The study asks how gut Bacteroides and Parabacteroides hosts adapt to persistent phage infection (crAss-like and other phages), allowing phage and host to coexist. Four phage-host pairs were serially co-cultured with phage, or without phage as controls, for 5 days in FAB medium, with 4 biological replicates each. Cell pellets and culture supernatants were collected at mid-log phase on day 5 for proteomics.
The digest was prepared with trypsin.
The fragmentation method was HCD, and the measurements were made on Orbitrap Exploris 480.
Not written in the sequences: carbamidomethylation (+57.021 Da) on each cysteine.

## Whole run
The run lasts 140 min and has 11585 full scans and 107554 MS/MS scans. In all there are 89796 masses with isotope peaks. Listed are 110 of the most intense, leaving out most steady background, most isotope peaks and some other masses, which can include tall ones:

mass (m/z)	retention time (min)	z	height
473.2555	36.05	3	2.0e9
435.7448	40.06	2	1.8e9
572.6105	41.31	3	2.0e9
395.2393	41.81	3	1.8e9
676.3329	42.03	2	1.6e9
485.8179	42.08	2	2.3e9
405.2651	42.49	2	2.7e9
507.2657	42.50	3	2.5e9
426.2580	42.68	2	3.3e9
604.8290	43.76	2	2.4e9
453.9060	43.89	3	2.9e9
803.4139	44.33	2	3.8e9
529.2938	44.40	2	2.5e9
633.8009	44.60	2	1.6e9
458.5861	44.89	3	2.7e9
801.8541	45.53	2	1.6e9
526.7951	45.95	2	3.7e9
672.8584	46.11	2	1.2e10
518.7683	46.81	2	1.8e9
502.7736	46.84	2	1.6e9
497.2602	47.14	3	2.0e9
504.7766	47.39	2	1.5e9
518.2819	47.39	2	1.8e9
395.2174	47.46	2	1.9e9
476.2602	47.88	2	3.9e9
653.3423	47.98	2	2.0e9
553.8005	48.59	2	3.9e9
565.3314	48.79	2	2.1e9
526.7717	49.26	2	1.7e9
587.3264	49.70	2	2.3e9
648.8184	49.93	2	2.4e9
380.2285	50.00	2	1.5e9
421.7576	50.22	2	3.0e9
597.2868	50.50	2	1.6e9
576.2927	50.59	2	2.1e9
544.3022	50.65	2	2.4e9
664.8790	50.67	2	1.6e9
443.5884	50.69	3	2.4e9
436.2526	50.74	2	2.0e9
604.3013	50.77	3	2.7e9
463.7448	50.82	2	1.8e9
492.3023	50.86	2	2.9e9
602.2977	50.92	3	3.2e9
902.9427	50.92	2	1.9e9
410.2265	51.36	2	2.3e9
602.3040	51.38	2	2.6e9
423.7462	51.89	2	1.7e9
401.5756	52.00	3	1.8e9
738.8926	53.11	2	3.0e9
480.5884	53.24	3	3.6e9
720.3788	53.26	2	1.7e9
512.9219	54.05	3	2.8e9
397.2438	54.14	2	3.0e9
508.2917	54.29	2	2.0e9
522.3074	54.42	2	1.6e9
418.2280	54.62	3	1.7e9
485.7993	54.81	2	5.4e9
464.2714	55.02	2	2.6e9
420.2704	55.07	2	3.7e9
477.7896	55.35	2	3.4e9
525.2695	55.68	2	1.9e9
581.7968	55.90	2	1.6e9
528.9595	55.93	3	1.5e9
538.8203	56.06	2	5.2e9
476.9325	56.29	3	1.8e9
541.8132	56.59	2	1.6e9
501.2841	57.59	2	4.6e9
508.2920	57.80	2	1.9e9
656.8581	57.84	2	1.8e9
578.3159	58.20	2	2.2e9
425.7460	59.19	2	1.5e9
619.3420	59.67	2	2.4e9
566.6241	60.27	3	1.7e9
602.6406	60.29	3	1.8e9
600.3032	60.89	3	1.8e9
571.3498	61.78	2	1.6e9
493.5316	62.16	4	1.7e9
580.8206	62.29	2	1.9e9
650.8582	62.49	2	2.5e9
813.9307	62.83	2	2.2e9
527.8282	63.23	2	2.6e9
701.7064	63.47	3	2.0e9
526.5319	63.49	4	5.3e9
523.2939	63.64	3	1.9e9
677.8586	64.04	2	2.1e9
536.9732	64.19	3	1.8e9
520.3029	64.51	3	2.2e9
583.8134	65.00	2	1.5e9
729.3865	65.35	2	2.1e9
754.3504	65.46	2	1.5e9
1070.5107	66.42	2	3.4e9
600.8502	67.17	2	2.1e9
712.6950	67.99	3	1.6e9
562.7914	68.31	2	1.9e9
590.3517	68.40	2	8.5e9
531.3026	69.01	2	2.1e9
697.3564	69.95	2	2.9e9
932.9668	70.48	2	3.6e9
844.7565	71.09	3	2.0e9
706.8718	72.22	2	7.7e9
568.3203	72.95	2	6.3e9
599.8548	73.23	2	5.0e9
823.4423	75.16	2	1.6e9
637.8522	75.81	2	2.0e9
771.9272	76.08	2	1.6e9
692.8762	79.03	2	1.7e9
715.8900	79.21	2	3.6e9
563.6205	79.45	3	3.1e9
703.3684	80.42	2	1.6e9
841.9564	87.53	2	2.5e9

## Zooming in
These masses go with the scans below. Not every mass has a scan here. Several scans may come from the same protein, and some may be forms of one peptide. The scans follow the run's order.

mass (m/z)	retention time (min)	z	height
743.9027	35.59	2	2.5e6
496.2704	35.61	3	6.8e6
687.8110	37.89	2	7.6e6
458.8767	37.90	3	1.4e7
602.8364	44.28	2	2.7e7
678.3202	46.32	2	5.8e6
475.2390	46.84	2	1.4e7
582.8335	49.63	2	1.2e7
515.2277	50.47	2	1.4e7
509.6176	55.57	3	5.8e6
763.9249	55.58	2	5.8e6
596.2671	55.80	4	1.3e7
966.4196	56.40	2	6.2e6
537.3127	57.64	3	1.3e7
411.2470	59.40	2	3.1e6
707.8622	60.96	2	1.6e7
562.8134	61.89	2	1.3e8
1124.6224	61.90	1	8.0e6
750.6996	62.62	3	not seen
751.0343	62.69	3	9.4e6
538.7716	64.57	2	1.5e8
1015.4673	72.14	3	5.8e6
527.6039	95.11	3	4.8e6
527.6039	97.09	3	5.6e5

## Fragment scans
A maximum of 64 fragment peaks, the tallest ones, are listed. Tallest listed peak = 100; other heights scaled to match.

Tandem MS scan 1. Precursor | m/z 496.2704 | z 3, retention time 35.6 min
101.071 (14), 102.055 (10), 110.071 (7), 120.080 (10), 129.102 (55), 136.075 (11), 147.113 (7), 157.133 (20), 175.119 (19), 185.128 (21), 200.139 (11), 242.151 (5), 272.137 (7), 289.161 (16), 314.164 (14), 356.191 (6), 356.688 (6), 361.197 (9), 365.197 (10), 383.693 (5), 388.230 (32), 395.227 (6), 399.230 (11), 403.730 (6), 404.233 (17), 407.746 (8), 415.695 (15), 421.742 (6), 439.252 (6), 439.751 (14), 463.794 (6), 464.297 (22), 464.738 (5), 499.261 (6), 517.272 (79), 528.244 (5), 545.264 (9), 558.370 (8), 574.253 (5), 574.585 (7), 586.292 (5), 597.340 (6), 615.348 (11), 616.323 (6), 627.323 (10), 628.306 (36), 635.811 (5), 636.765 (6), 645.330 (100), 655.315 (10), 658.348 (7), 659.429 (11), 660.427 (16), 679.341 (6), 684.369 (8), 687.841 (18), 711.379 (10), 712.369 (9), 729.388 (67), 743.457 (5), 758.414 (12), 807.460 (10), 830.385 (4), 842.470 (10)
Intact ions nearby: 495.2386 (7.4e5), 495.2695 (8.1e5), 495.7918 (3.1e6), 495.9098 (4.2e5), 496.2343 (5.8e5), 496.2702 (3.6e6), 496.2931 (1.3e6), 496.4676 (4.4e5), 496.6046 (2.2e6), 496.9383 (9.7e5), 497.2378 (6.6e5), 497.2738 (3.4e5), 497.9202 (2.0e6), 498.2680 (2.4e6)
Ions assigned:
| m/z | ion |
|---|---|
| 175.119 | y1 |
| 289.161 | y2 |
| 388.230 | y3 |
| 517.272 | y4 |
| 645.330 | y5 |
| 758.414 | y6 |
| 185.128 | b2 |
| 615.348 | b7 |
| 729.388 | b8 |
| 365.197 | b8++ |
| 842.470 | b9 |
| 421.742 | b9++ |
| 272.137 | y2-NH3 |
| 499.261 | y4-H2O |
| 627.323 | y5-H2O |
| 628.306 | y5-NH3 |
| 314.164 | y5-H2O++ |
| 597.340 | b7-H2O |
| 711.379 | b8-H2O |
| 356.191 | b8-H2O++ |
| 356.688 | b8-NH3++ |
| 157.133 | a2 |
| 200.139 | AK internal |
| 242.151 | IQ internal |
| 101.071 | imm(Q) |
| 102.055 | imm(E) |
Best candidate: IAKGSGTNIQEVNR, probability 99%
Protein: Signal recognition particle protein (ffh, A0A139KM24, Bacteroides intestinalis)

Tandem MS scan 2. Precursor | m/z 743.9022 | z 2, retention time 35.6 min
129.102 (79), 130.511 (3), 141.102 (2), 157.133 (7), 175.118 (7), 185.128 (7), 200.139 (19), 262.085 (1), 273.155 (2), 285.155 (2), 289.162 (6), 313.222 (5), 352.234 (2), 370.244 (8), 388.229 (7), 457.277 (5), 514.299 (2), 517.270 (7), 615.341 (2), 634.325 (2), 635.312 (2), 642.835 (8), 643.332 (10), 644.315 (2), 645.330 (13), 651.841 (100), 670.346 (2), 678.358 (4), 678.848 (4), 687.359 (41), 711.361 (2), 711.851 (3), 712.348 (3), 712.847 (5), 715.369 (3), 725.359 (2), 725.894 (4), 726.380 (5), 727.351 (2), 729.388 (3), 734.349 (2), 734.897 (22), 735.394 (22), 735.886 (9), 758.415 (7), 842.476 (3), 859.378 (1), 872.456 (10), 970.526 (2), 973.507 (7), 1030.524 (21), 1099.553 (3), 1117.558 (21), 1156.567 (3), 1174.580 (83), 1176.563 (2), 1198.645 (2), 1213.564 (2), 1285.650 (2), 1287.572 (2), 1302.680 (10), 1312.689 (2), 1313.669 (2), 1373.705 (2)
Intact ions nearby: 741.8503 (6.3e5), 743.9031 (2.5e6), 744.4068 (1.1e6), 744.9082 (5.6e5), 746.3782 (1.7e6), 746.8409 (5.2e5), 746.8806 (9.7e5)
The same neutral mass as scan 1, in a different charge state and at about the same time. Recurring here: scan 1's b8, b9, y1, y2, y3, y4, y5 and y6.
Ions assigned:
| m/z | ion |
|---|---|
| 175.118 | y1 |
| 289.162 | y2 |
| 388.229 | y3 |
| 517.270 | y4 |
| 645.330 | y5 |
| 758.415 | y6 |
| 872.456 | y7 |
| 973.507 | y8 |
| 1030.524 | y9 |
| 1117.558 | y10 |
| 1174.580 | y11 |
| 1302.680 | y12 |
| 651.841 | y12++ |
| 1373.705 | y13 |
| 687.359 | y13++ |
| 185.128 | b2 |
| 313.222 | b3 |
| 370.244 | b4 |
| 457.277 | b5 |
| 514.299 | b6 |
| 615.341 | b7 |
| 729.388 | b8 |
| 842.476 | b9 |
| 970.526 | b10 |
| 1198.645 | b12 |
| 1312.689 | b13 |
| 1156.567 | y11-H2O |
| 1285.650 | y12-NH3 |
| 642.835 | y12-H2O++ |
| 643.332 | y12-NH3++ |
| 678.358 | y13-H2O++ |
| 678.848 | y13-NH3++ |
| 352.234 | b4-H2O |
| 157.133 | a2 |
| 734.897 | prec-H2O++ |
| 735.394 | prec-NH3++ |
| 200.139 | AK internal |
| 273.155 | KGS internal |
Best candidate: IAKGSGTNIQEVNR, probability 99%
Protein: Signal recognition particle protein (ffh, A0A139KM24, Bacteroides intestinalis)

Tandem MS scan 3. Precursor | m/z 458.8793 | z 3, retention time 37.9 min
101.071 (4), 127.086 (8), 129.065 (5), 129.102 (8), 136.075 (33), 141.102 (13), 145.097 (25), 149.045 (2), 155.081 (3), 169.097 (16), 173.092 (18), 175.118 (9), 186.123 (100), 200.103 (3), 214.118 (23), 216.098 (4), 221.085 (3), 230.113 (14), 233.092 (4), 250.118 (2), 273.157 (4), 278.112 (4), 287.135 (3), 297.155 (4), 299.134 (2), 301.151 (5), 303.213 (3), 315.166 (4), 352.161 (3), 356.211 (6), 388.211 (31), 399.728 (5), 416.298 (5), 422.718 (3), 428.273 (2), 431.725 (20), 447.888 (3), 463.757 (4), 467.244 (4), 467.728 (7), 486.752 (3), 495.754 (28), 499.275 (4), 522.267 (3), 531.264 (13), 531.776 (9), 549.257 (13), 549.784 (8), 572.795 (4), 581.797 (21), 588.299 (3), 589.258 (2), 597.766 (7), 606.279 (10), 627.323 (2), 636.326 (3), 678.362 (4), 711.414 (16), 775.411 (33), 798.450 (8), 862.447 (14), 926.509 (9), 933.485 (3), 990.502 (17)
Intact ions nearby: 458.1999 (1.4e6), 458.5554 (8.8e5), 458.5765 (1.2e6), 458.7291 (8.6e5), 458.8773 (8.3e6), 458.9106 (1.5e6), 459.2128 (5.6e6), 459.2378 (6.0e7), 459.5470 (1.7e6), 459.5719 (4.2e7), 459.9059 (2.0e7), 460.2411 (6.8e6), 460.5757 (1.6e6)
Ions assigned:
| m/z | ion |
|---|---|
| 175.118 | y1 |
| 428.273 | y3 |
| 467.728 | y7++ |
| 549.257 | y8++ |
| 606.279 | y9++ |
| 278.112 | b2 |
| 597.766 | y9-NH3++ |
| 250.118 | a2 |
| 136.075 | imm(Y) |
Best candidate: YNYNYNDRPR, probability 90%
Protein: TonB-dependent receptor (EAJ06_08220, A0A3E4KMZ3, Bacteroides intestinalis)
Probably mixed in: NVTAGASPM(+15.99)DIKR (3+), giving b2 214.118, y2 303.213, b3 315.166, y3 416.298, y5 678.362, y6 775.411, y7 862.447, y8 933.485, y9 990.502

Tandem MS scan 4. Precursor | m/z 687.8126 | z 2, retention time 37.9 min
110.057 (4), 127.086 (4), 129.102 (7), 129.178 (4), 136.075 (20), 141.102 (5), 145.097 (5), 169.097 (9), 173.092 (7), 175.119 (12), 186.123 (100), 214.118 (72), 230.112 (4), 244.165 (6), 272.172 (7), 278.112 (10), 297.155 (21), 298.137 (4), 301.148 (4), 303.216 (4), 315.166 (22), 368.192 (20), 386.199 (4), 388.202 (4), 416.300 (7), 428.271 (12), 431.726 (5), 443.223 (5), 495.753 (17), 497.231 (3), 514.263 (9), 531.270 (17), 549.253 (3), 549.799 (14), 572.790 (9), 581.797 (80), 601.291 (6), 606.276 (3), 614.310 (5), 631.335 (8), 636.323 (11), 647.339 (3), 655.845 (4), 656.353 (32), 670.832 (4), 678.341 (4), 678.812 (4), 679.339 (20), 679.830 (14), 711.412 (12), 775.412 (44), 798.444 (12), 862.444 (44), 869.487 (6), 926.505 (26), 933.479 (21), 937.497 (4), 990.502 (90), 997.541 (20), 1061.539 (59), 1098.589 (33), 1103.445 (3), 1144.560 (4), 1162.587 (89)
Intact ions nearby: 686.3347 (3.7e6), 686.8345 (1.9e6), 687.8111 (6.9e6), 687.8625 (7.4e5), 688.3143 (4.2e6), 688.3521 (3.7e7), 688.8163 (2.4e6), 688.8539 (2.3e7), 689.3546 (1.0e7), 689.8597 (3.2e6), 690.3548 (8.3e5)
Same neutral mass as scan 3, in a different charge state and at about the same time. Shared peaks include that scan's b2, y1, y3, y8++ and y9++.
Ions assigned:
| m/z | ion |
|---|---|
| 175.119 | y1 |
| 272.172 | y2 |
| 428.271 | y3 |
| 549.253 | y8++ |
| 606.276 | y9++ |
| 278.112 | b2 |
| 1103.445 | b8 |
| 678.812 | prec-H2O++ |
| 136.075 | imm(Y) |
Best candidate: YNYNYNDRPR, probability 90%
Protein: TonB-dependent receptor (EAJ06_08220, A0A3E4KMZ3, Bacteroides intestinalis)
Probably mixed in: NVTAGASPM(+15.99)DIKR (2+), giving b2 214.118, b3 315.166, b4 386.199, y3 416.300, b5 443.223, b6 514.263, b7 601.291, y6 775.412, y7 862.444, y8 933.479, y9 990.502, y10 1061.539, y11 1162.587

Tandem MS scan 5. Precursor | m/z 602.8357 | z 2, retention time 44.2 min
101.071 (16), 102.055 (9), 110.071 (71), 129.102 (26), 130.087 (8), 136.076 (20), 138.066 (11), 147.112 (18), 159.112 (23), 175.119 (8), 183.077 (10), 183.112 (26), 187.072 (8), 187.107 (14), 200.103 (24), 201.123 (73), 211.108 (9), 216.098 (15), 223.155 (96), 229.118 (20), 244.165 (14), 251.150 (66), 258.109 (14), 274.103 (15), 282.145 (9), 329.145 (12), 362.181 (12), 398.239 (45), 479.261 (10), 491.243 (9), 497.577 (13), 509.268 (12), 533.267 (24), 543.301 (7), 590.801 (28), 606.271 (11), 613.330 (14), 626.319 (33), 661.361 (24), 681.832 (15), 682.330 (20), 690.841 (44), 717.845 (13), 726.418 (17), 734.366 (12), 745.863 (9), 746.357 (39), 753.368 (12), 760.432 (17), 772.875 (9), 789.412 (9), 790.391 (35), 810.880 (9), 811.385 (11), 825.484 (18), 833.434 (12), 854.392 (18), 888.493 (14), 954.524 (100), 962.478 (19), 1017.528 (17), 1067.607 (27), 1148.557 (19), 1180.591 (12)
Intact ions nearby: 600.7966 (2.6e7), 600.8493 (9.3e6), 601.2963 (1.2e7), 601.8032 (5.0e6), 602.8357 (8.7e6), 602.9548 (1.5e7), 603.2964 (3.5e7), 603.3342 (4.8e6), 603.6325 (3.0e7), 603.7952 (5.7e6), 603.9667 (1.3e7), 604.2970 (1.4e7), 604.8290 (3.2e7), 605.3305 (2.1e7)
Ions assigned:
| m/z | ion |
|---|---|
| 147.112 | y1 |
| 244.165 | y2 |
| 398.239 | y4 |
| 613.330 | y6 |
| 726.418 | y7 |
| 825.484 | y8 |
| 954.524 | y9 |
| 1067.607 | y10 |
| 251.150 | b2 |
| 479.261 | b4 |
| 129.102 | y1-H2O |
| 130.087 | y1-NH3 |
| 362.181 | b3-H2O |
| 223.155 | a2 |
| 102.055 | imm(E) |
| 110.071 | imm(H) |
Best candidate: HIEVITNPGPK, probability 99%
Protein: TonB-dependent receptor (EAJ06_08220, A0A3E4KMZ3, Bacteroides intestinalis)
Probably mixed in: VSDAASQWEVKDGSAEK (3+), giving b2 187.107, y5 491.243, y6 606.271, y7 734.366, y8 833.434, y9 962.478, y10 1148.557

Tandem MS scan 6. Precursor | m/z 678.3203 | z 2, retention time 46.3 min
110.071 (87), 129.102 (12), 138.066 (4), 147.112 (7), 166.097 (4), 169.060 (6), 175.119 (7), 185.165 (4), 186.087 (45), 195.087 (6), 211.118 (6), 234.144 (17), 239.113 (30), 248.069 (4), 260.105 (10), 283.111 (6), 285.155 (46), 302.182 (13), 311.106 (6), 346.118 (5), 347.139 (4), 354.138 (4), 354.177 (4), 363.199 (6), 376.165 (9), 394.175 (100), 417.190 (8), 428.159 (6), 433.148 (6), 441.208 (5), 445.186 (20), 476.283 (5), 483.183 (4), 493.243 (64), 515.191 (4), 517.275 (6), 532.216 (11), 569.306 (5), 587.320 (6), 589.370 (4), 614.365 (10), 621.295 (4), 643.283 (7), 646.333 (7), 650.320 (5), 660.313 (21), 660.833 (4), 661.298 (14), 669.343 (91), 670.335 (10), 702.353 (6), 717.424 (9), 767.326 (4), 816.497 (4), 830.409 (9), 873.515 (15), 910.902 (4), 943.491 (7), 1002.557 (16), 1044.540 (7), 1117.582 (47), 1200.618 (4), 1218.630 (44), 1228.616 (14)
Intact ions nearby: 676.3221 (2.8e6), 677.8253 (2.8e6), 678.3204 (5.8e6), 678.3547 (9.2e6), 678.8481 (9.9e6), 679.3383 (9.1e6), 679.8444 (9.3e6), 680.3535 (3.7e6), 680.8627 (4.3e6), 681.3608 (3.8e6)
Ions assigned: none made
Best candidate: unknown
Some peaks fit a peptide that may have been co-isolated: HTDEGVQIISTR (2+), giving y1 175.119, b2 239.113, b3 354.138, y3 363.199, y4 476.283, b4 483.183, y5 589.370, y6 717.424, y7 816.497, y8 873.515, y9 1002.557, y10 1117.582, y11 1218.630

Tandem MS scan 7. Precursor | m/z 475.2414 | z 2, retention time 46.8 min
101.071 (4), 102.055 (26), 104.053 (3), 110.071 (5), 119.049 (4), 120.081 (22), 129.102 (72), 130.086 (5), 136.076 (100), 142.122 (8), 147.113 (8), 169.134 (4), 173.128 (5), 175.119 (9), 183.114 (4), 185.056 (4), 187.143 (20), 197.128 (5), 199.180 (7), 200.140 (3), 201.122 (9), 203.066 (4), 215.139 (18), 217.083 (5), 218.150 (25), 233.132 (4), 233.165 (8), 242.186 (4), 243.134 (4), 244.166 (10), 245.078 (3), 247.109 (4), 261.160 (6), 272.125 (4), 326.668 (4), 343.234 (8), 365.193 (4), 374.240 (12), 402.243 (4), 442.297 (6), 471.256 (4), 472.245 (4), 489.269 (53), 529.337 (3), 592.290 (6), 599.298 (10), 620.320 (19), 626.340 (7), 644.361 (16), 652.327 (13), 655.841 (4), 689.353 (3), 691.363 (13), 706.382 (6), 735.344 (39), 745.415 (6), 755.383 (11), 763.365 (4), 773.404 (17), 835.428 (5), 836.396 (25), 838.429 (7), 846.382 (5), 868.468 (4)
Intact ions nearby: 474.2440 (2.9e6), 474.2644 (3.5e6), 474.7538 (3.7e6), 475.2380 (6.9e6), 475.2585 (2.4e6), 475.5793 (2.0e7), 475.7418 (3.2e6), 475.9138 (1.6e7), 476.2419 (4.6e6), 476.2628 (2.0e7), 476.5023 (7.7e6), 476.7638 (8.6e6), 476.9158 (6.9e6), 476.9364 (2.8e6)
Ions assigned:
| m/z | ion |
|---|---|
| 175.119 | y1 |
| 402.243 | y3 |
| 489.269 | y4 |
| 620.320 | y5 |
| 735.344 | y6 |
| 836.396 | y7 |
| 215.139 | b2 |
| 472.245 | y4-NH3 |
| 197.128 | b2-H2O |
| 187.143 | a2 |
| 104.053 | imm(M) |
Best candidate: LTDMSNLR, probability 99%
Protein: TonB-dependent receptor (EAJ06_08220, A0A3E4KMZ3, Bacteroides intestinalis)

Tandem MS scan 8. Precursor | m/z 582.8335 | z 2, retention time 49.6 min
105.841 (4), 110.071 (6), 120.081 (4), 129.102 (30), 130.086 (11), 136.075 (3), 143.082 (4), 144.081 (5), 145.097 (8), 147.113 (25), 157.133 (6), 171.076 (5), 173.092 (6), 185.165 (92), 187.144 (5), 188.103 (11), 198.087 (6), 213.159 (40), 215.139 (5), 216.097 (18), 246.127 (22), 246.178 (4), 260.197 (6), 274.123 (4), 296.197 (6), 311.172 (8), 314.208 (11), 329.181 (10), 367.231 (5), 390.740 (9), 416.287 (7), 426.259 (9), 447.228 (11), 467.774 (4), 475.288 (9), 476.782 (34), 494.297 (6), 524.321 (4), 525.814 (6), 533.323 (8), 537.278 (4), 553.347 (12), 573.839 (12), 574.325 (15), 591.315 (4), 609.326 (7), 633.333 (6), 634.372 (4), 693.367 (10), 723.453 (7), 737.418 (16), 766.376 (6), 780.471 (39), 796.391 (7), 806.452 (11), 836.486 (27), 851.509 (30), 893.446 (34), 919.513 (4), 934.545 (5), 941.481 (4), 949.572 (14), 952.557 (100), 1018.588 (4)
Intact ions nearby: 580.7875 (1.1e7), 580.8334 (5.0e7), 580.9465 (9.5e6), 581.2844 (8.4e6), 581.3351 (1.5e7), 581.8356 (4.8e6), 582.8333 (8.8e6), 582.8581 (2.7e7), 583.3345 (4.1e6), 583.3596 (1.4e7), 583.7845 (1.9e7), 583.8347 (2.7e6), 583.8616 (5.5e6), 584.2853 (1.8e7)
Ions assigned:
| m/z | ion |
|---|---|
| 147.113 | y1 |
| 246.178 | y2 |
| 494.297 | y4 |
| 609.326 | y5 |
| 737.418 | y6 |
| 836.486 | y7 |
| 949.572 | y8 |
| 475.288 | y8++ |
| 525.814 | y9++ |
| 216.097 | b2 |
| 329.181 | b3 |
| 129.102 | y1-H2O |
| 130.086 | y1-NH3 |
| 591.315 | y5-H2O |
| 198.087 | b2-H2O |
| 311.172 | b3-H2O |
| 188.103 | a2 |
| 574.325 | prec-NH3++ |
| 120.081 | imm(F) |
Best candidate: NTIVKDFTVK, probability 99%
Protein: TonB-dependent receptor (EAJ06_08220, A0A3E4KMZ3, Bacteroides intestinalis)
Probably mixed in: VITAGGIHGVIK (2+), giving b2 213.159, y2 260.197, b3 314.208, y4 416.287, y5 553.347, y7 723.453, y8 780.471, b9 806.452, y9 851.509, y10 952.557

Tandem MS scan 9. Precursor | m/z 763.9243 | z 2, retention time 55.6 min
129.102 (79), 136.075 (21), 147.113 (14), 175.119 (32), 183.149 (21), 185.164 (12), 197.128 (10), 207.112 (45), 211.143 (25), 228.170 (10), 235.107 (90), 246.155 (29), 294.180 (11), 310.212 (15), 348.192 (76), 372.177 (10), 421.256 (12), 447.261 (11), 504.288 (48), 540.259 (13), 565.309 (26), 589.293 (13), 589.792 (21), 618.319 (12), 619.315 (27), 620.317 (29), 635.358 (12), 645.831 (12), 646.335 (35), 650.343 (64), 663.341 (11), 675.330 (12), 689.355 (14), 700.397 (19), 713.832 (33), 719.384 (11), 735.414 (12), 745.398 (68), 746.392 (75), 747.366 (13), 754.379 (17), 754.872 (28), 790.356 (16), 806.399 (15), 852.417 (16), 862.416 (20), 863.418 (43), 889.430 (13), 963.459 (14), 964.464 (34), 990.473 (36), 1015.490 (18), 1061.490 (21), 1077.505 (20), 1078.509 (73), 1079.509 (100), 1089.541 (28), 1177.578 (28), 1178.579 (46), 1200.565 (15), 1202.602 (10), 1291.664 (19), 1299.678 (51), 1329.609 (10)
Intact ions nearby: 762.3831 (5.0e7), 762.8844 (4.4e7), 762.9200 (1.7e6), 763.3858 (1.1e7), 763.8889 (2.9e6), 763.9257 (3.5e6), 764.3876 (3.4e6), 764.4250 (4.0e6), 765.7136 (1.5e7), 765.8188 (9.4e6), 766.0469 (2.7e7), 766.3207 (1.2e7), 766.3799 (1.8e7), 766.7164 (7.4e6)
Ions assigned:
| m/z | ion |
|---|---|
| 147.113 | y1 |
| 675.330 | y6 |
| 790.356 | y7 |
| 889.430 | y8 |
| 990.473 | y9 |
| 1089.541 | y10 |
| 1299.678 | y12 |
| 650.343 | y12++ |
| 228.170 | b2 |
| 129.102 | y1-H2O |
| 211.143 | b2-NH3 |
Best candidate: KVPLVTVDGEDNIK, probability 99%
Protein: TonB-dependent receptor (EAJ06_08220, A0A3E4KMZ3, Bacteroides intestinalis)

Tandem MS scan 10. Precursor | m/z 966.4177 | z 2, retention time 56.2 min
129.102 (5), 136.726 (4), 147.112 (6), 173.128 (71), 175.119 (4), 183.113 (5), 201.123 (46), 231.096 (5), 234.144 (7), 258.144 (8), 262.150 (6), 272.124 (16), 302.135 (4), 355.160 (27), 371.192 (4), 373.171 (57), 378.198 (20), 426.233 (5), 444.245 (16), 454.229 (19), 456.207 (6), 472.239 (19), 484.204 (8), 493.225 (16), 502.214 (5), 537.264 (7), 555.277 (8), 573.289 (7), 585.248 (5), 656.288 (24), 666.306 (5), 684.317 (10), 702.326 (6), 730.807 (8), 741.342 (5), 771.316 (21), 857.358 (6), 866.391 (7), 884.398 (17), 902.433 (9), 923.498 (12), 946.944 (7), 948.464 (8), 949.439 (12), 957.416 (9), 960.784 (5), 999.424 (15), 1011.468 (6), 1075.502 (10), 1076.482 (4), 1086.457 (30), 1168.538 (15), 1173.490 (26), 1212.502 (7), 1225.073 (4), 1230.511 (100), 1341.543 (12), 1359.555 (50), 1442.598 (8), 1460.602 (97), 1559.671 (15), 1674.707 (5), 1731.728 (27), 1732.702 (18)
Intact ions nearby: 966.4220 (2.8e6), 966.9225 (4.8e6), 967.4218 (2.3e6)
Ions assigned:
| m/z | ion |
|---|---|
| 147.112 | y1 |
| 234.144 | y2 |
| 378.198 | y4 |
| 493.225 | y5 |
| 656.288 | y6 |
| 771.316 | y7 |
| 884.398 | y8 |
| 999.424 | y9 |
| 1086.457 | y10 |
| 1173.490 | y11 |
| 1230.511 | y12 |
| 1359.555 | y13 |
| 1460.602 | y14 |
| 730.807 | y14++ |
| 1559.671 | y15 |
| 1674.707 | y16 |
| 1731.728 | y17 |
| 201.123 | b2 |
| 258.144 | b3 |
| 373.171 | b4 |
| 472.239 | b5 |
| 573.289 | b6 |
| 702.326 | b7 |
| 129.102 | y1-H2O |
| 866.391 | y8-H2O |
| 1212.502 | y12-H2O |
| 1341.543 | y13-H2O |
| 1442.598 | y14-H2O |
| 857.358 | y17-H2O++ |
| 183.113 | b2-H2O |
| 355.160 | b4-H2O |
| 454.229 | b5-H2O |
| 555.277 | b6-H2O |
| 684.317 | b7-H2O |
| 741.342 | b8-H2O |
| 173.128 | a2 |
| 444.245 | a5 |
| 957.416 | prec-H2O++ |
| 231.096 | TE internal |
| 272.124 | VGD internal |
| 371.192 | VGDV internal |
Best candidate: TVGDVTEGSSDLDYDGSSK, probability 99%
Protein: TonB-dependent receptor (EAJ06_08220, A0A3E4KMZ3, Bacteroides intestinalis)

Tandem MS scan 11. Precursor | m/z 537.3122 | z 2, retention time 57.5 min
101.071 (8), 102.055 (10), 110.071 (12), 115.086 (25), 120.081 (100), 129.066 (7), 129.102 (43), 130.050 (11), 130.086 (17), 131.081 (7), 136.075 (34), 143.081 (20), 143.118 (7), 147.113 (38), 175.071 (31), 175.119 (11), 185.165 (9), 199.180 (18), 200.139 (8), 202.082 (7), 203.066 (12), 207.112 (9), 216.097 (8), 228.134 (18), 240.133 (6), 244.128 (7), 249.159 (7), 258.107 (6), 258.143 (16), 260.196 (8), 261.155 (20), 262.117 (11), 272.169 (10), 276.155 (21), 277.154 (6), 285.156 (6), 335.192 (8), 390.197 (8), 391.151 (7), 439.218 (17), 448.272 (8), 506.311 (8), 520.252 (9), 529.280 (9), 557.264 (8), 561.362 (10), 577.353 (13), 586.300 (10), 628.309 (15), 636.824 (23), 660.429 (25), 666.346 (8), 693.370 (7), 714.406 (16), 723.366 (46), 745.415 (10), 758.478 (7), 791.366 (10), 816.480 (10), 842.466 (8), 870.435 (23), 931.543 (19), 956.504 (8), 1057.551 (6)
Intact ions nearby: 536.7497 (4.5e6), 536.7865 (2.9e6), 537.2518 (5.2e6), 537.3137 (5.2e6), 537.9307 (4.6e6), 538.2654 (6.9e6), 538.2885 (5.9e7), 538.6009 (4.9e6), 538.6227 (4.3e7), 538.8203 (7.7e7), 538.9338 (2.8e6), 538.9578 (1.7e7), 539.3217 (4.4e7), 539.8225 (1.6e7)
Ions assigned: none made
Best candidate: no reliable match

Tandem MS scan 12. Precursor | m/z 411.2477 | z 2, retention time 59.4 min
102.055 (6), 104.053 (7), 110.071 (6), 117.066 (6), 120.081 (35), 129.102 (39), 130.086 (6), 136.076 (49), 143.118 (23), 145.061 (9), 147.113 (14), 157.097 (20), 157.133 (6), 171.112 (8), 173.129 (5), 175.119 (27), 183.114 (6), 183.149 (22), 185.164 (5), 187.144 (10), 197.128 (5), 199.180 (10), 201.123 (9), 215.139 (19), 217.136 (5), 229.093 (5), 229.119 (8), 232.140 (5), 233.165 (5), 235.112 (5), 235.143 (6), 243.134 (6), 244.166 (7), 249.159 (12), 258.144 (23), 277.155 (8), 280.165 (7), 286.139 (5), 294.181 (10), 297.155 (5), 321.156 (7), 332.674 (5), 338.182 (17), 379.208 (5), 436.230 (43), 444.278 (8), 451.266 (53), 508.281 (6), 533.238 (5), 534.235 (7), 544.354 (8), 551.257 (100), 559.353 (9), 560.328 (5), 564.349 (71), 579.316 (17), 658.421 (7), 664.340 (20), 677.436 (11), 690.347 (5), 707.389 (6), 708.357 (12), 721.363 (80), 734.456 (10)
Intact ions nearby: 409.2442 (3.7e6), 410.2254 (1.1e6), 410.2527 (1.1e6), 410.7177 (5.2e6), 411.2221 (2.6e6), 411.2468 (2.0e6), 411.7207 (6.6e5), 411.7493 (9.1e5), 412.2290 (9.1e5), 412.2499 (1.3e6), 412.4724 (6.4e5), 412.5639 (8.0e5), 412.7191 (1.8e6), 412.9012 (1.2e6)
Ions assigned:
| m/z | ion |
|---|---|
| 175.119 | y1 |
| 338.182 | y2 |
| 451.266 | y3 |
| 564.349 | y4 |
| 677.436 | y5 |
| 734.456 | y6 |
| 145.061 | b2 |
| 258.144 | b3 |
| 321.156 | y2-NH3 |
| 117.066 | a2 |
| 136.076 | imm(Y) |
Best candidate: SGLLIYR, probability 99%
Protein: Immune inhibitor A (ina, A0A6N2VFL2, Bacteroides intestinalis)

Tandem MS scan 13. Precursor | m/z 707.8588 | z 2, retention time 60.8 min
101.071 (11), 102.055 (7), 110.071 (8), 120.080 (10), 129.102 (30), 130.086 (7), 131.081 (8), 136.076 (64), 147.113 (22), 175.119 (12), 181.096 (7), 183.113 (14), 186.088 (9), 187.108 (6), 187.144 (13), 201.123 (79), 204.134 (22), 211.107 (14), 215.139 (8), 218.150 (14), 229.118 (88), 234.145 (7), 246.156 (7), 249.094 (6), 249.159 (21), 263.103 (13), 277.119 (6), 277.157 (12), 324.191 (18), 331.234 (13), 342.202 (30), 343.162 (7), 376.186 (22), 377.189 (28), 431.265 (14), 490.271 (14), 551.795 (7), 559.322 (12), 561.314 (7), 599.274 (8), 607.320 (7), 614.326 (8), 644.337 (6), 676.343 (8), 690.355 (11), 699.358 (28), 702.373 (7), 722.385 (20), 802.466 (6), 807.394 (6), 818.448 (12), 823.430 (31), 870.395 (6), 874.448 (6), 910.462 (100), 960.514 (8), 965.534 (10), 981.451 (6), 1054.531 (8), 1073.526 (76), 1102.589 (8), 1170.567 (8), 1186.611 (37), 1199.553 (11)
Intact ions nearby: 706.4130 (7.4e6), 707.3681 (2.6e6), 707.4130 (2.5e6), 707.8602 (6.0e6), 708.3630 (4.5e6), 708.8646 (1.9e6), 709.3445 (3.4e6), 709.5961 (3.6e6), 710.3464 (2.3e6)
Ions assigned:
| m/z | ion |
|---|---|
| 147.113 | y1 |
| 204.134 | y2 |
| 431.265 | y4 |
| 559.322 | y5 |
| 722.385 | y6 |
| 823.430 | y7 |
| 910.462 | y8 |
| 1073.526 | y9 |
| 1186.611 | y10 |
| 229.118 | b2 |
| 342.202 | b3 |
| 129.102 | y1-H2O |
| 130.086 | y1-NH3 |
| 187.108 | y2-NH3 |
| 211.107 | b2-H2O |
| 324.191 | b3-H2O |
| 102.055 | a1 |
| 201.123 | a2 |
| 249.159 | LY-CO internal |
| 277.157 | LY internal |
| 101.071 | imm(Q) |
| 136.076 | imm(Y) |
Best candidate: EVLYSTYQNIGK, probability 90%
Protein: TonB-dependent receptor (EAJ06_08220, A0A3E4KMZ3, Bacteroides intestinalis)

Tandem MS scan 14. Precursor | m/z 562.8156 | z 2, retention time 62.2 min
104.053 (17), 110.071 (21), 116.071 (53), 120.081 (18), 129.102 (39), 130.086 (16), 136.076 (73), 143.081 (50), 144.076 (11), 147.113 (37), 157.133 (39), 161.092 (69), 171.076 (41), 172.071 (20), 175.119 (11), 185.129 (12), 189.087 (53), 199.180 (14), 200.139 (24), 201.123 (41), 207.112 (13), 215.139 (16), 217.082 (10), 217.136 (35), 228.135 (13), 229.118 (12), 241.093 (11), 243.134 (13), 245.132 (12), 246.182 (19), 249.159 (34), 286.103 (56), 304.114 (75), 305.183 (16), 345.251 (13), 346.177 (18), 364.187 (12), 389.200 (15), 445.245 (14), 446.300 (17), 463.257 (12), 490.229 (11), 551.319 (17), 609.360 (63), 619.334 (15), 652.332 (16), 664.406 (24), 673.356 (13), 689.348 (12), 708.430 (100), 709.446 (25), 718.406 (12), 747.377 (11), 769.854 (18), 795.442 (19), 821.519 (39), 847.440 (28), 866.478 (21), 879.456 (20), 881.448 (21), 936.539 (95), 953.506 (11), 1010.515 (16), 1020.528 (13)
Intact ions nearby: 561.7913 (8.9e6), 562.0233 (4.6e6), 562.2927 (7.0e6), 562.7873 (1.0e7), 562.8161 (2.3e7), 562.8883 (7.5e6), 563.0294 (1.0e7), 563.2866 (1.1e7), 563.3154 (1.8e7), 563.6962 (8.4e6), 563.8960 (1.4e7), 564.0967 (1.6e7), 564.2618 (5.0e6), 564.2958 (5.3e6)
Ions assigned:
| m/z | ion |
|---|---|
| 147.113 | y1 |
| 246.182 | y2 |
| 345.251 | y3 |
| 446.300 | y4 |
| 609.360 | y5 |
| 305.183 | y5++ |
| 708.430 | y6 |
| 821.519 | y7 |
| 936.539 | y8 |
| 189.087 | b2 |
| 304.114 | b3 |
| 879.456 | b8 |
| 129.102 | y1-H2O |
| 130.086 | y1-NH3 |
| 171.076 | b2-H2O |
| 286.103 | b3-H2O |
| 161.092 | a2 |
| 201.123 | TV internal |
| 217.082 | TD internal |
| 229.118 | DI internal |
| 346.177 | VYT-H2O internal |
| 364.187 | VYT internal |
| 463.257 | VYTV internal |
| 136.076 | imm(Y) |
Best candidate: STDIVYTVVK, probability 99%
Protein: Uncharacterized protein (EAJ06_05055, A0A4V1YVS7, Bacteroides intestinalis)
Probably mixed in: NGSAMLFVSAK (2+), giving b2 172.071, y5 551.319, y6 664.406, y7 795.442, y8 866.478

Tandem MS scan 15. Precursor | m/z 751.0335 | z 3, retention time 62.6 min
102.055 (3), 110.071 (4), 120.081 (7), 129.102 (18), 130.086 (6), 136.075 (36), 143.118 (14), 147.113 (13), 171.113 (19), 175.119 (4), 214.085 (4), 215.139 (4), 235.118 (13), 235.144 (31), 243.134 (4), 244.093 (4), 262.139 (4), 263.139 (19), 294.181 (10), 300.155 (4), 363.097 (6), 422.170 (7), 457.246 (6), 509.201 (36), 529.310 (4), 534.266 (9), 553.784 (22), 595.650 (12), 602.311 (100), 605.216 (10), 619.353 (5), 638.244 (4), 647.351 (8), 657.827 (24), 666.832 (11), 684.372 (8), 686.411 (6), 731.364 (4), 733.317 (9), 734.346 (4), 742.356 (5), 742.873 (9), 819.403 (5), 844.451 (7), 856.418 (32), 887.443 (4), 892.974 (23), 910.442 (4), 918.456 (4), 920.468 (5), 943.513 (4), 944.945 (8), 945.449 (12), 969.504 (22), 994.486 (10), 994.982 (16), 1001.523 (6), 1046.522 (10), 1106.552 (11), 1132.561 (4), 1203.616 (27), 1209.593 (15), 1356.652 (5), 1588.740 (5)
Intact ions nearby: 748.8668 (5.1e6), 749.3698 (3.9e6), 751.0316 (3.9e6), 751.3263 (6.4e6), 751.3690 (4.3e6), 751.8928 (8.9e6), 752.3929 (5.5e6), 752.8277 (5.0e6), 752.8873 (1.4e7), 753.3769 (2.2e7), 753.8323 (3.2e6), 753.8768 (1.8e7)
Ions assigned:
| m/z | ion |
|---|---|
| 147.113 | y1 |
| 686.411 | y6 |
| 1001.523 | y9 |
| 1132.561 | y10 |
| 1588.740 | y14 |
| 887.443 | y16++ |
| 944.945 | y17++ |
| 994.486 | y18++ |
| 263.139 | b2 |
| 129.102 | y1-H2O |
| 130.086 | y1-NH3 |
| 856.418 | b8-NH3 |
| 235.144 | a2 |
| 102.055 | imm(E) |
| 136.075 | imm(Y) |
| 945.449 | y17++ isotope |
| 994.982 | y18++ isotope |
Best candidate: VYVN(+0.98)GKPNNMMSNNPTEVLK with an M+1 precursor, probability 80%
Protein: TonB-dependent receptor (EAJ06_08220, A0A3E4KMZ3, Bacteroides intestinalis), if the peptide is right

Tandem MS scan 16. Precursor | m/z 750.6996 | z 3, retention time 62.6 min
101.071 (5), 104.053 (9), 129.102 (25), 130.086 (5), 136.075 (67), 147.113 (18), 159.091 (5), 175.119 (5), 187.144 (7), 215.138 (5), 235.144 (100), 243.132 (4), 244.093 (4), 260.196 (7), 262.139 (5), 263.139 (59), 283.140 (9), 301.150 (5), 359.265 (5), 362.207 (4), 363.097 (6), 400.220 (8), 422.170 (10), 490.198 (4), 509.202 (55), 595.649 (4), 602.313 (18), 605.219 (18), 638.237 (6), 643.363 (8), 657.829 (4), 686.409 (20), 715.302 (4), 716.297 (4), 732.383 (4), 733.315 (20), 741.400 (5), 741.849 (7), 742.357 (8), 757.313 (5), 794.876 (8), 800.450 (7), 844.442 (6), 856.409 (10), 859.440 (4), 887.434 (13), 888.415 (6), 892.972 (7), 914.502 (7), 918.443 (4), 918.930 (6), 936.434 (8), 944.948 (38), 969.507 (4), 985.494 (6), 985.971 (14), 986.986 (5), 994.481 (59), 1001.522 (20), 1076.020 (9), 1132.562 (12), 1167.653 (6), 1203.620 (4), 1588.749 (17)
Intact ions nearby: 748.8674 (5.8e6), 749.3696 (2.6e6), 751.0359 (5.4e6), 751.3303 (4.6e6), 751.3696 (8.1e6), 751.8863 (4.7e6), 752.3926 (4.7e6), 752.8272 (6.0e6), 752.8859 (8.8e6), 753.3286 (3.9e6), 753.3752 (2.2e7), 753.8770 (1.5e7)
Ions assigned:
| m/z | ion |
|---|---|
| 147.113 | y1 |
| 260.196 | y2 |
| 359.265 | y3 |
| 686.409 | y6 |
| 800.450 | y7 |
| 914.502 | y8 |
| 1001.522 | y9 |
| 1132.562 | y10 |
| 1588.749 | y14 |
| 794.876 | y14++ |
| 887.434 | y16++ |
| 944.948 | y17++ |
| 994.481 | y18++ |
| 1076.020 | y19++ |
| 263.139 | b2 |
| 362.207 | b3 |
| 129.102 | y1-H2O |
| 130.086 | y1-NH3 |
| 936.434 | y17-NH3++ |
| 985.971 | y18-NH3++ |
| 235.144 | a2 |
| 301.150 | N(+0.98)GK internal |
| 400.220 | VN(+0.98)GK internal |
| 104.053 | imm(M) |
| 136.075 | imm(Y) |
Best candidate: VYVN(+0.98)GKPNNMMSNNPTEVLK, probability 99%
Protein: TonB-dependent receptor (EAJ06_08220, A0A3E4KMZ3, Bacteroides intestinalis)

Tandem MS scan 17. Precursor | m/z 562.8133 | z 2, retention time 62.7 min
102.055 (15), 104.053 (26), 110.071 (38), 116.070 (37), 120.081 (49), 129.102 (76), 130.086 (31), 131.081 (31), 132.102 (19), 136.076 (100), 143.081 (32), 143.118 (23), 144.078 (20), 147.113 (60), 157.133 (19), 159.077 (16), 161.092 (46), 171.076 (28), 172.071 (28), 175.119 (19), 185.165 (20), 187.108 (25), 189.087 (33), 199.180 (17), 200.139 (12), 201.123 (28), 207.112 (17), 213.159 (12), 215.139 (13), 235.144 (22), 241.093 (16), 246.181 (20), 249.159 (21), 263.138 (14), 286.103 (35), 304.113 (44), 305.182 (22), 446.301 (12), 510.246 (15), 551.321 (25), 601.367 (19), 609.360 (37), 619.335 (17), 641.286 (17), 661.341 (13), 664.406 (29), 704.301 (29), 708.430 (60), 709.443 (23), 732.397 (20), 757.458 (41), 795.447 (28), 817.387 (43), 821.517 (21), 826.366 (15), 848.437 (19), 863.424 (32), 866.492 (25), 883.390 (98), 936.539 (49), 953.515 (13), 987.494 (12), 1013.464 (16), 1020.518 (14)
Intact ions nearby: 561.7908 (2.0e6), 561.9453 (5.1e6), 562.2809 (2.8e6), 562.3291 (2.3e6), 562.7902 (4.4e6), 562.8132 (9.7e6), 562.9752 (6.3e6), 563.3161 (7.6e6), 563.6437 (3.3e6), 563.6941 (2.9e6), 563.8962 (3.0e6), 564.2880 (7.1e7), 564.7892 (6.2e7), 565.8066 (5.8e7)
The same precursor as scan 14 and at about the same time. Recurring here: that scan's y1, y2, y4, y5, y5++, y6, y7 and y8.
Ions assigned:
| m/z | ion |
|---|---|
| 147.113 | y1 |
| 246.181 | y2 |
| 446.301 | y4 |
| 609.360 | y5 |
| 305.182 | y5++ |
| 708.430 | y6 |
| 821.517 | y7 |
| 936.539 | y8 |
| 189.087 | b2 |
| 304.113 | b3 |
| 129.102 | y1-H2O |
| 130.086 | y1-NH3 |
| 171.076 | b2-H2O |
| 286.103 | b3-H2O |
| 161.092 | a2 |
| 136.076 | imm(Y) |
Best candidate: STDIVYTVVK, probability 99%
Protein: Uncharacterized protein (EAJ06_05055, A0A4V1YVS7, Bacteroides intestinalis)

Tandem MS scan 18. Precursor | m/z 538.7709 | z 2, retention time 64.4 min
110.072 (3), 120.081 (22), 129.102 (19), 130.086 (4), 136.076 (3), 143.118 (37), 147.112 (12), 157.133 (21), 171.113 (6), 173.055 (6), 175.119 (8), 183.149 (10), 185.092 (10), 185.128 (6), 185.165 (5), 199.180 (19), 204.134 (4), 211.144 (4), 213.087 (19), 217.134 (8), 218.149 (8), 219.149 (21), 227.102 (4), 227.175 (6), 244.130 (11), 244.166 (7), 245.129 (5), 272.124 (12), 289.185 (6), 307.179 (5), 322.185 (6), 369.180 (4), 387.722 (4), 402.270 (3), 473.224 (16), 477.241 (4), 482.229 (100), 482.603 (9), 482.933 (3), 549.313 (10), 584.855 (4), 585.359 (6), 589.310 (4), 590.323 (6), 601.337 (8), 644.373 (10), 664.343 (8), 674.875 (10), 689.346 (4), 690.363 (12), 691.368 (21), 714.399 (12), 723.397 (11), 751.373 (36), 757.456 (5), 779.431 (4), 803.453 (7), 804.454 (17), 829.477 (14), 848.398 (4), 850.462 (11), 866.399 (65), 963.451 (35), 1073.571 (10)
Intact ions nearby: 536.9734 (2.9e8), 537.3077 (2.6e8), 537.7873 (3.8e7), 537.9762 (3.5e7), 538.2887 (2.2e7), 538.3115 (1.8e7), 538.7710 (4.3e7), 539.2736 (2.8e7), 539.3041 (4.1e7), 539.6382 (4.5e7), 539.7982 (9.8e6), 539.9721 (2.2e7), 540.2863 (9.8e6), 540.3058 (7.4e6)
Ions assigned:
| m/z | ion |
|---|---|
| 175.119 | y1 |
| 322.185 | y2 |
| 549.313 | y4 |
| 664.343 | y5 |
| 751.373 | y6 |
| 866.399 | y7 |
| 963.451 | y8 |
| 482.229 | y8++ |
| 211.144 | b2 |
| 473.224 | y8-H2O++ |
| 183.149 | a2 |
| 185.092 | PD-CO internal |
| 213.087 | PD internal |
| 120.081 | imm(F) |
Best candidate: LPDSDNLFR, probability 99%
Protein: Uncharacterized protein (EAJ06_05055, A0A4V1YVS7, Bacteroides intestinalis)
Probably mixed in: GIPFKGQMLNQIAAK (3+), giving y1 147.112, b2 171.113, y2 218.149, y3 289.185, y4 402.270, y6 644.373, y7 757.456, y10 1073.571

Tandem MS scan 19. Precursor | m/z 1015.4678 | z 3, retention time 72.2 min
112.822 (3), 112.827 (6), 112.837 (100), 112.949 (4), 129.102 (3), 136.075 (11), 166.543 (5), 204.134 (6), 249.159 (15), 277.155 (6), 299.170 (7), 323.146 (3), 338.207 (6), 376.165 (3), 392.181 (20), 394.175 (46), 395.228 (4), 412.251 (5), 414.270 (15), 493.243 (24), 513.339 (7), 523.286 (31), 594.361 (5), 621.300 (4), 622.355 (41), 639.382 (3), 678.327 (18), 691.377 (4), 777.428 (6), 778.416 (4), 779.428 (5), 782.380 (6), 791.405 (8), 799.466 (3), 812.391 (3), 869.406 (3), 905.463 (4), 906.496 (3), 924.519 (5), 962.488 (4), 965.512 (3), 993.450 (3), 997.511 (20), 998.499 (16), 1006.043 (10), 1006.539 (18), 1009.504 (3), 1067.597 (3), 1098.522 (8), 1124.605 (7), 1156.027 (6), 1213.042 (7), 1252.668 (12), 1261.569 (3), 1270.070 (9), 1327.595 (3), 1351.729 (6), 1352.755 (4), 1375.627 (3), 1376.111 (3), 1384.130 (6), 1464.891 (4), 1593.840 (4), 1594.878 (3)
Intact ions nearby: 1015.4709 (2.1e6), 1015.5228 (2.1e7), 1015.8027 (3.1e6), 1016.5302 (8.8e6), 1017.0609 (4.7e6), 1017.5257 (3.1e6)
Ions assigned:
| m/z | ion |
|---|---|
| 204.134 | y2 |
| 414.270 | y4 |
| 779.428 | y7 |
| 1098.522 | y20++ |
| 1156.027 | y21++ |
| 1213.042 | y22++ |
| 1270.070 | y23++ |
| 1384.130 | y25++ |
| 277.155 | b2 |
| 392.181 | b3 |
| 129.102 | y1-H2O |
| 249.159 | a2 |
| 136.075 | imm(Y) |
Best candidate: LYDLNNDGSQNTTEHTFQADYTTPIGK with an M+1 precursor, probability 90%
Protein: TonB-dependent receptor (EAJ06_08220, A0A3E4KMZ3, Bacteroides intestinalis)

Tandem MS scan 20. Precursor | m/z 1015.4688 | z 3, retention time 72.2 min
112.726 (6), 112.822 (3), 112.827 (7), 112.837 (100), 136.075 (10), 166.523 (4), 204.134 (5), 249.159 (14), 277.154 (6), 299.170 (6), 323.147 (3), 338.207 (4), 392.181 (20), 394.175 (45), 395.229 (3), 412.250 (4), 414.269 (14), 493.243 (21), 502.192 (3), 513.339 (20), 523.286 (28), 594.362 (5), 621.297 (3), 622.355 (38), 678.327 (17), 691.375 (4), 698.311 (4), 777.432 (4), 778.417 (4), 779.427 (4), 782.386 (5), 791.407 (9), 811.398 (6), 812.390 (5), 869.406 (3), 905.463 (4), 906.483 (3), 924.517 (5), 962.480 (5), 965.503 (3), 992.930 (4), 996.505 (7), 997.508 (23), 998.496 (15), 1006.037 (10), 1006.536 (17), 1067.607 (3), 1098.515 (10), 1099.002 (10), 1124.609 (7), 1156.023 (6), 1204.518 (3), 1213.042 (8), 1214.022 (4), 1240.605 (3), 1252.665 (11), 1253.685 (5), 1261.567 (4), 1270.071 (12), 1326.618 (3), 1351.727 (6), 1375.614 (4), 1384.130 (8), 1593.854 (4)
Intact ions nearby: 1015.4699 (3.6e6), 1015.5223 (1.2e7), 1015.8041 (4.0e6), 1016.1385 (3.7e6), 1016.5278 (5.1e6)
Ions assigned:
| m/z | ion |
|---|---|
| 204.134 | y2 |
| 414.269 | y4 |
| 779.427 | y7 |
| 965.503 | y9 |
| 1240.605 | y11 |
| 1098.515 | y20++ |
| 1156.023 | y21++ |
| 1213.042 | y22++ |
| 1270.071 | y23++ |
| 1326.618 | y24++ |
| 1384.130 | y25++ |
| 277.154 | b2 |
| 392.181 | b3 |
| 1204.518 | y22-NH3++ |
| 1261.567 | y23-NH3++ |
| 1375.614 | y25-NH3++ |
| 249.159 | a2 |
| 136.075 | imm(Y) |
Best candidate: LYDLNNDGSQNTTEHTFQADYTTPIGK with an M+1 precursor, probability 90%
Protein: TonB-dependent receptor (EAJ06_08220, A0A3E4KMZ3, Bacteroides intestinalis)

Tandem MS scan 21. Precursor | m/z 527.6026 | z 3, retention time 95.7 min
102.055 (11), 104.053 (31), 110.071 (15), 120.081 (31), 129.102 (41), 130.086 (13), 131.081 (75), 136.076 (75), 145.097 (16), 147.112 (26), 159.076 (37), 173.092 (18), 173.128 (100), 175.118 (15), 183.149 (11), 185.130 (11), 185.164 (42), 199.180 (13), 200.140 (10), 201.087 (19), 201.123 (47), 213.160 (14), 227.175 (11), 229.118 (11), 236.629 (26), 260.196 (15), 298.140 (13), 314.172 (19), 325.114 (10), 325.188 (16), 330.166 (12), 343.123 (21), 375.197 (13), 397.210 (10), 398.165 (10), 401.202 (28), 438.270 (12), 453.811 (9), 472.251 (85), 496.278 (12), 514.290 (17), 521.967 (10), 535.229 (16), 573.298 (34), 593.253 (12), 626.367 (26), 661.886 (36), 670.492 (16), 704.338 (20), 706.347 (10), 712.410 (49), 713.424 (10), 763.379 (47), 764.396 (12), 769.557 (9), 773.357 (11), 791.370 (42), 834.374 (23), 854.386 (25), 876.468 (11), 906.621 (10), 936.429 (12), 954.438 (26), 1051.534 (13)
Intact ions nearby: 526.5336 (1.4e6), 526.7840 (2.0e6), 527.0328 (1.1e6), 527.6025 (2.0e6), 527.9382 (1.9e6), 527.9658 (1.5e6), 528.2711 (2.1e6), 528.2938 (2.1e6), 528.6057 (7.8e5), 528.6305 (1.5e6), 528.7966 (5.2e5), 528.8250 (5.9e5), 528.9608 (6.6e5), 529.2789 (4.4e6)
Ions assigned:
| m/z | ion |
|---|---|
| 175.118 | y1 |
| 375.197 | y3 |
| 472.251 | y4 |
| 236.629 | y4++ |
| 573.298 | y5 |
| 704.338 | y6 |
| 791.370 | y7 |
| 954.438 | y8 |
| 201.123 | b2 |
| 330.166 | b3 |
| 401.202 | b4 |
| 514.290 | b5 |
| 773.357 | y7-H2O |
| 936.429 | y8-H2O |
| 496.278 | b5-H2O |
| 173.128 | a2 |
| 173.092 | EA-CO internal |
| 185.130 | AI internal |
| 199.180 | II-CO internal |
| 201.087 | EA internal |
| 227.175 | II internal |
| 298.140 | PAE internal |
| 314.172 | IEA internal |
| 102.055 | imm(E) |
| 104.053 | imm(M) |
| 136.076 | imm(Y) |
Best candidate: SIEAIIYSMTPAER, probability 99%
Protein: Signal recognition particle protein (ffh, A0A139KM24, Bacteroides intestinalis)

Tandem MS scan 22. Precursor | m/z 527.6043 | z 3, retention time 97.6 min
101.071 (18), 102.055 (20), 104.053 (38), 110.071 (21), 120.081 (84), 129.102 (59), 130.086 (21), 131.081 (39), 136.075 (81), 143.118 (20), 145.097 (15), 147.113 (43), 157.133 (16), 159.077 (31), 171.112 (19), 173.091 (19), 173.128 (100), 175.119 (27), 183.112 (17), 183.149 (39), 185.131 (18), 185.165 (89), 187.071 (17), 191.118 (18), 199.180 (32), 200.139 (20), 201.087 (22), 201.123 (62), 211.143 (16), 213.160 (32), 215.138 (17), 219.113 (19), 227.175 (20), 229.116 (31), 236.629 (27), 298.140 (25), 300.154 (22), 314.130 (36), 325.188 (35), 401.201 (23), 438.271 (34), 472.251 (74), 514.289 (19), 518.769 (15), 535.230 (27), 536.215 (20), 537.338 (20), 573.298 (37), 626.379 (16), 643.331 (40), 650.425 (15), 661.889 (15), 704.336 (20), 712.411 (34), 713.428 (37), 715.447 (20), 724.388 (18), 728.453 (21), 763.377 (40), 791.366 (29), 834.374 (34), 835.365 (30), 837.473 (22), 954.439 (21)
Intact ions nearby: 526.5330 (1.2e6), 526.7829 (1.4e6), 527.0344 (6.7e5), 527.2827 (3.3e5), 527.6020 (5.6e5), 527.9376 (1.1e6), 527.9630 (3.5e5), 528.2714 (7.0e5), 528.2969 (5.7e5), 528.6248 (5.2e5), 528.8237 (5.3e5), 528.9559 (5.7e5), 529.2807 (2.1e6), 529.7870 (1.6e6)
The same precursor as scan 21, but 2 min later. Shared peaks include scan 21's b5, y1, y4, y4++, y5, y6, y7 and y8.
Ions assigned:
| m/z | ion |
|---|---|
| 175.119 | y1 |
| 472.251 | y4 |
| 236.629 | y4++ |
| 573.298 | y5 |
| 704.336 | y6 |
| 791.366 | y7 |
| 954.439 | y8 |
| 201.123 | b2 |
| 401.201 | b4 |
| 514.289 | b5 |
| 183.112 | b2-H2O |
| 173.128 | a2 |
| 298.140 | PAE internal |
| 102.055 | imm(E) |
| 104.053 | imm(M) |
| 136.075 | imm(Y) |
Best candidate: SIEAIIYSMTPAER, probability 99%
Protein: Signal recognition particle protein (ffh, A0A139KM24, Bacteroides intestinalis)

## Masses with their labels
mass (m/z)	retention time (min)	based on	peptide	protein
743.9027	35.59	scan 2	IAKGSGTNIQEVNR	ffh
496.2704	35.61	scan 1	IAKGSGTNIQEVNR	ffh
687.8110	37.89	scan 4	YNYNYNDRPR	TonB-dependent receptor (A0A3E4KMZ3)
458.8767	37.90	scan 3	YNYNYNDRPR	TonB-dependent receptor (A0A3E4KMZ3)
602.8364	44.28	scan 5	HIEVITNPGPK	TonB-dependent receptor (A0A3E4KMZ3)
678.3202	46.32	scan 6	not assigned	-
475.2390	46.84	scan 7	LTDMSNLR	TonB-dependent receptor (A0A3E4KMZ3)
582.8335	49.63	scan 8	NTIVKDFTVK	TonB-dependent receptor (A0A3E4KMZ3)
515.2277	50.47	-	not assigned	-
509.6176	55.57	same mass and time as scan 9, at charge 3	KVPLVTVDGEDNIK	TonB-dependent receptor (A0A3E4KMZ3)
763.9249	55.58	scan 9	KVPLVTVDGEDNIK	TonB-dependent receptor (A0A3E4KMZ3)
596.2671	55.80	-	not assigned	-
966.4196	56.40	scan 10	TVGDVTEGSSDLDYDGSSK	TonB-dependent receptor (A0A3E4KMZ3)
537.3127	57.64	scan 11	not assigned	-
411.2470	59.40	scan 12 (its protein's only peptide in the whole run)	SGLLIYR	ina (rests on one peptide)
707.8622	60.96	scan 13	EVLYSTYQNIGK	TonB-dependent receptor (A0A3E4KMZ3)
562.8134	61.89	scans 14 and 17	STDIVYTVVK	Uncharacterized protein (A0A4V1YVS7)
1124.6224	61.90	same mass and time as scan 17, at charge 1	STDIVYTVVK	Uncharacterized protein (A0A4V1YVS7)
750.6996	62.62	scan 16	VYVN(+0.98)GKPNNMMSNNPTEVLK	TonB-dependent receptor (A0A3E4KMZ3)
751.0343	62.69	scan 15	VYVN(+0.98)GKPNNMMSNNPTEVLK with an M+1 precursor (uncertain)	TonB-dependent receptor (A0A3E4KMZ3), if the peptide is right
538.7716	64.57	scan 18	LPDSDNLFR	Uncharacterized protein (A0A4V1YVS7)
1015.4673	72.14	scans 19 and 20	LYDLNNDGSQNTTEHTFQADYTTPIGK with an M+1 precursor	TonB-dependent receptor (A0A3E4KMZ3)
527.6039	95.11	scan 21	SIEAIIYSMTPAER	ffh
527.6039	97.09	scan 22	SIEAIIYSMTPAER	ffh

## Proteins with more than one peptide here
- Scans 1, 2, 21 and 22: 2 peptides of Signal recognition particle protein (ffh, A0A139KM24, Bacteroides intestinalis). These scans cover residues 371-384 and 398-411 of its 439 residues.
- Scans 3, 4, 5, 7, 8, 9, 10, 13, 16, 19 and 20: 9 peptides of TonB-dependent receptor (EAJ06_08220, A0A3E4KMZ3, Bacteroides intestinalis). These scans cover residues 90-99, 159-172, 181-200, 209-219, 273-282, 291-309, 429-455, 559-566 and 656-667 of its 840 residues. Scan 15 may belong here too.
- Scans 14, 17 and 18: 2 peptides of Uncharacterized protein (EAJ06_05055, A0A4V1YVS7, Bacteroides intestinalis). These scans cover residues 38-56 of its 101 residues.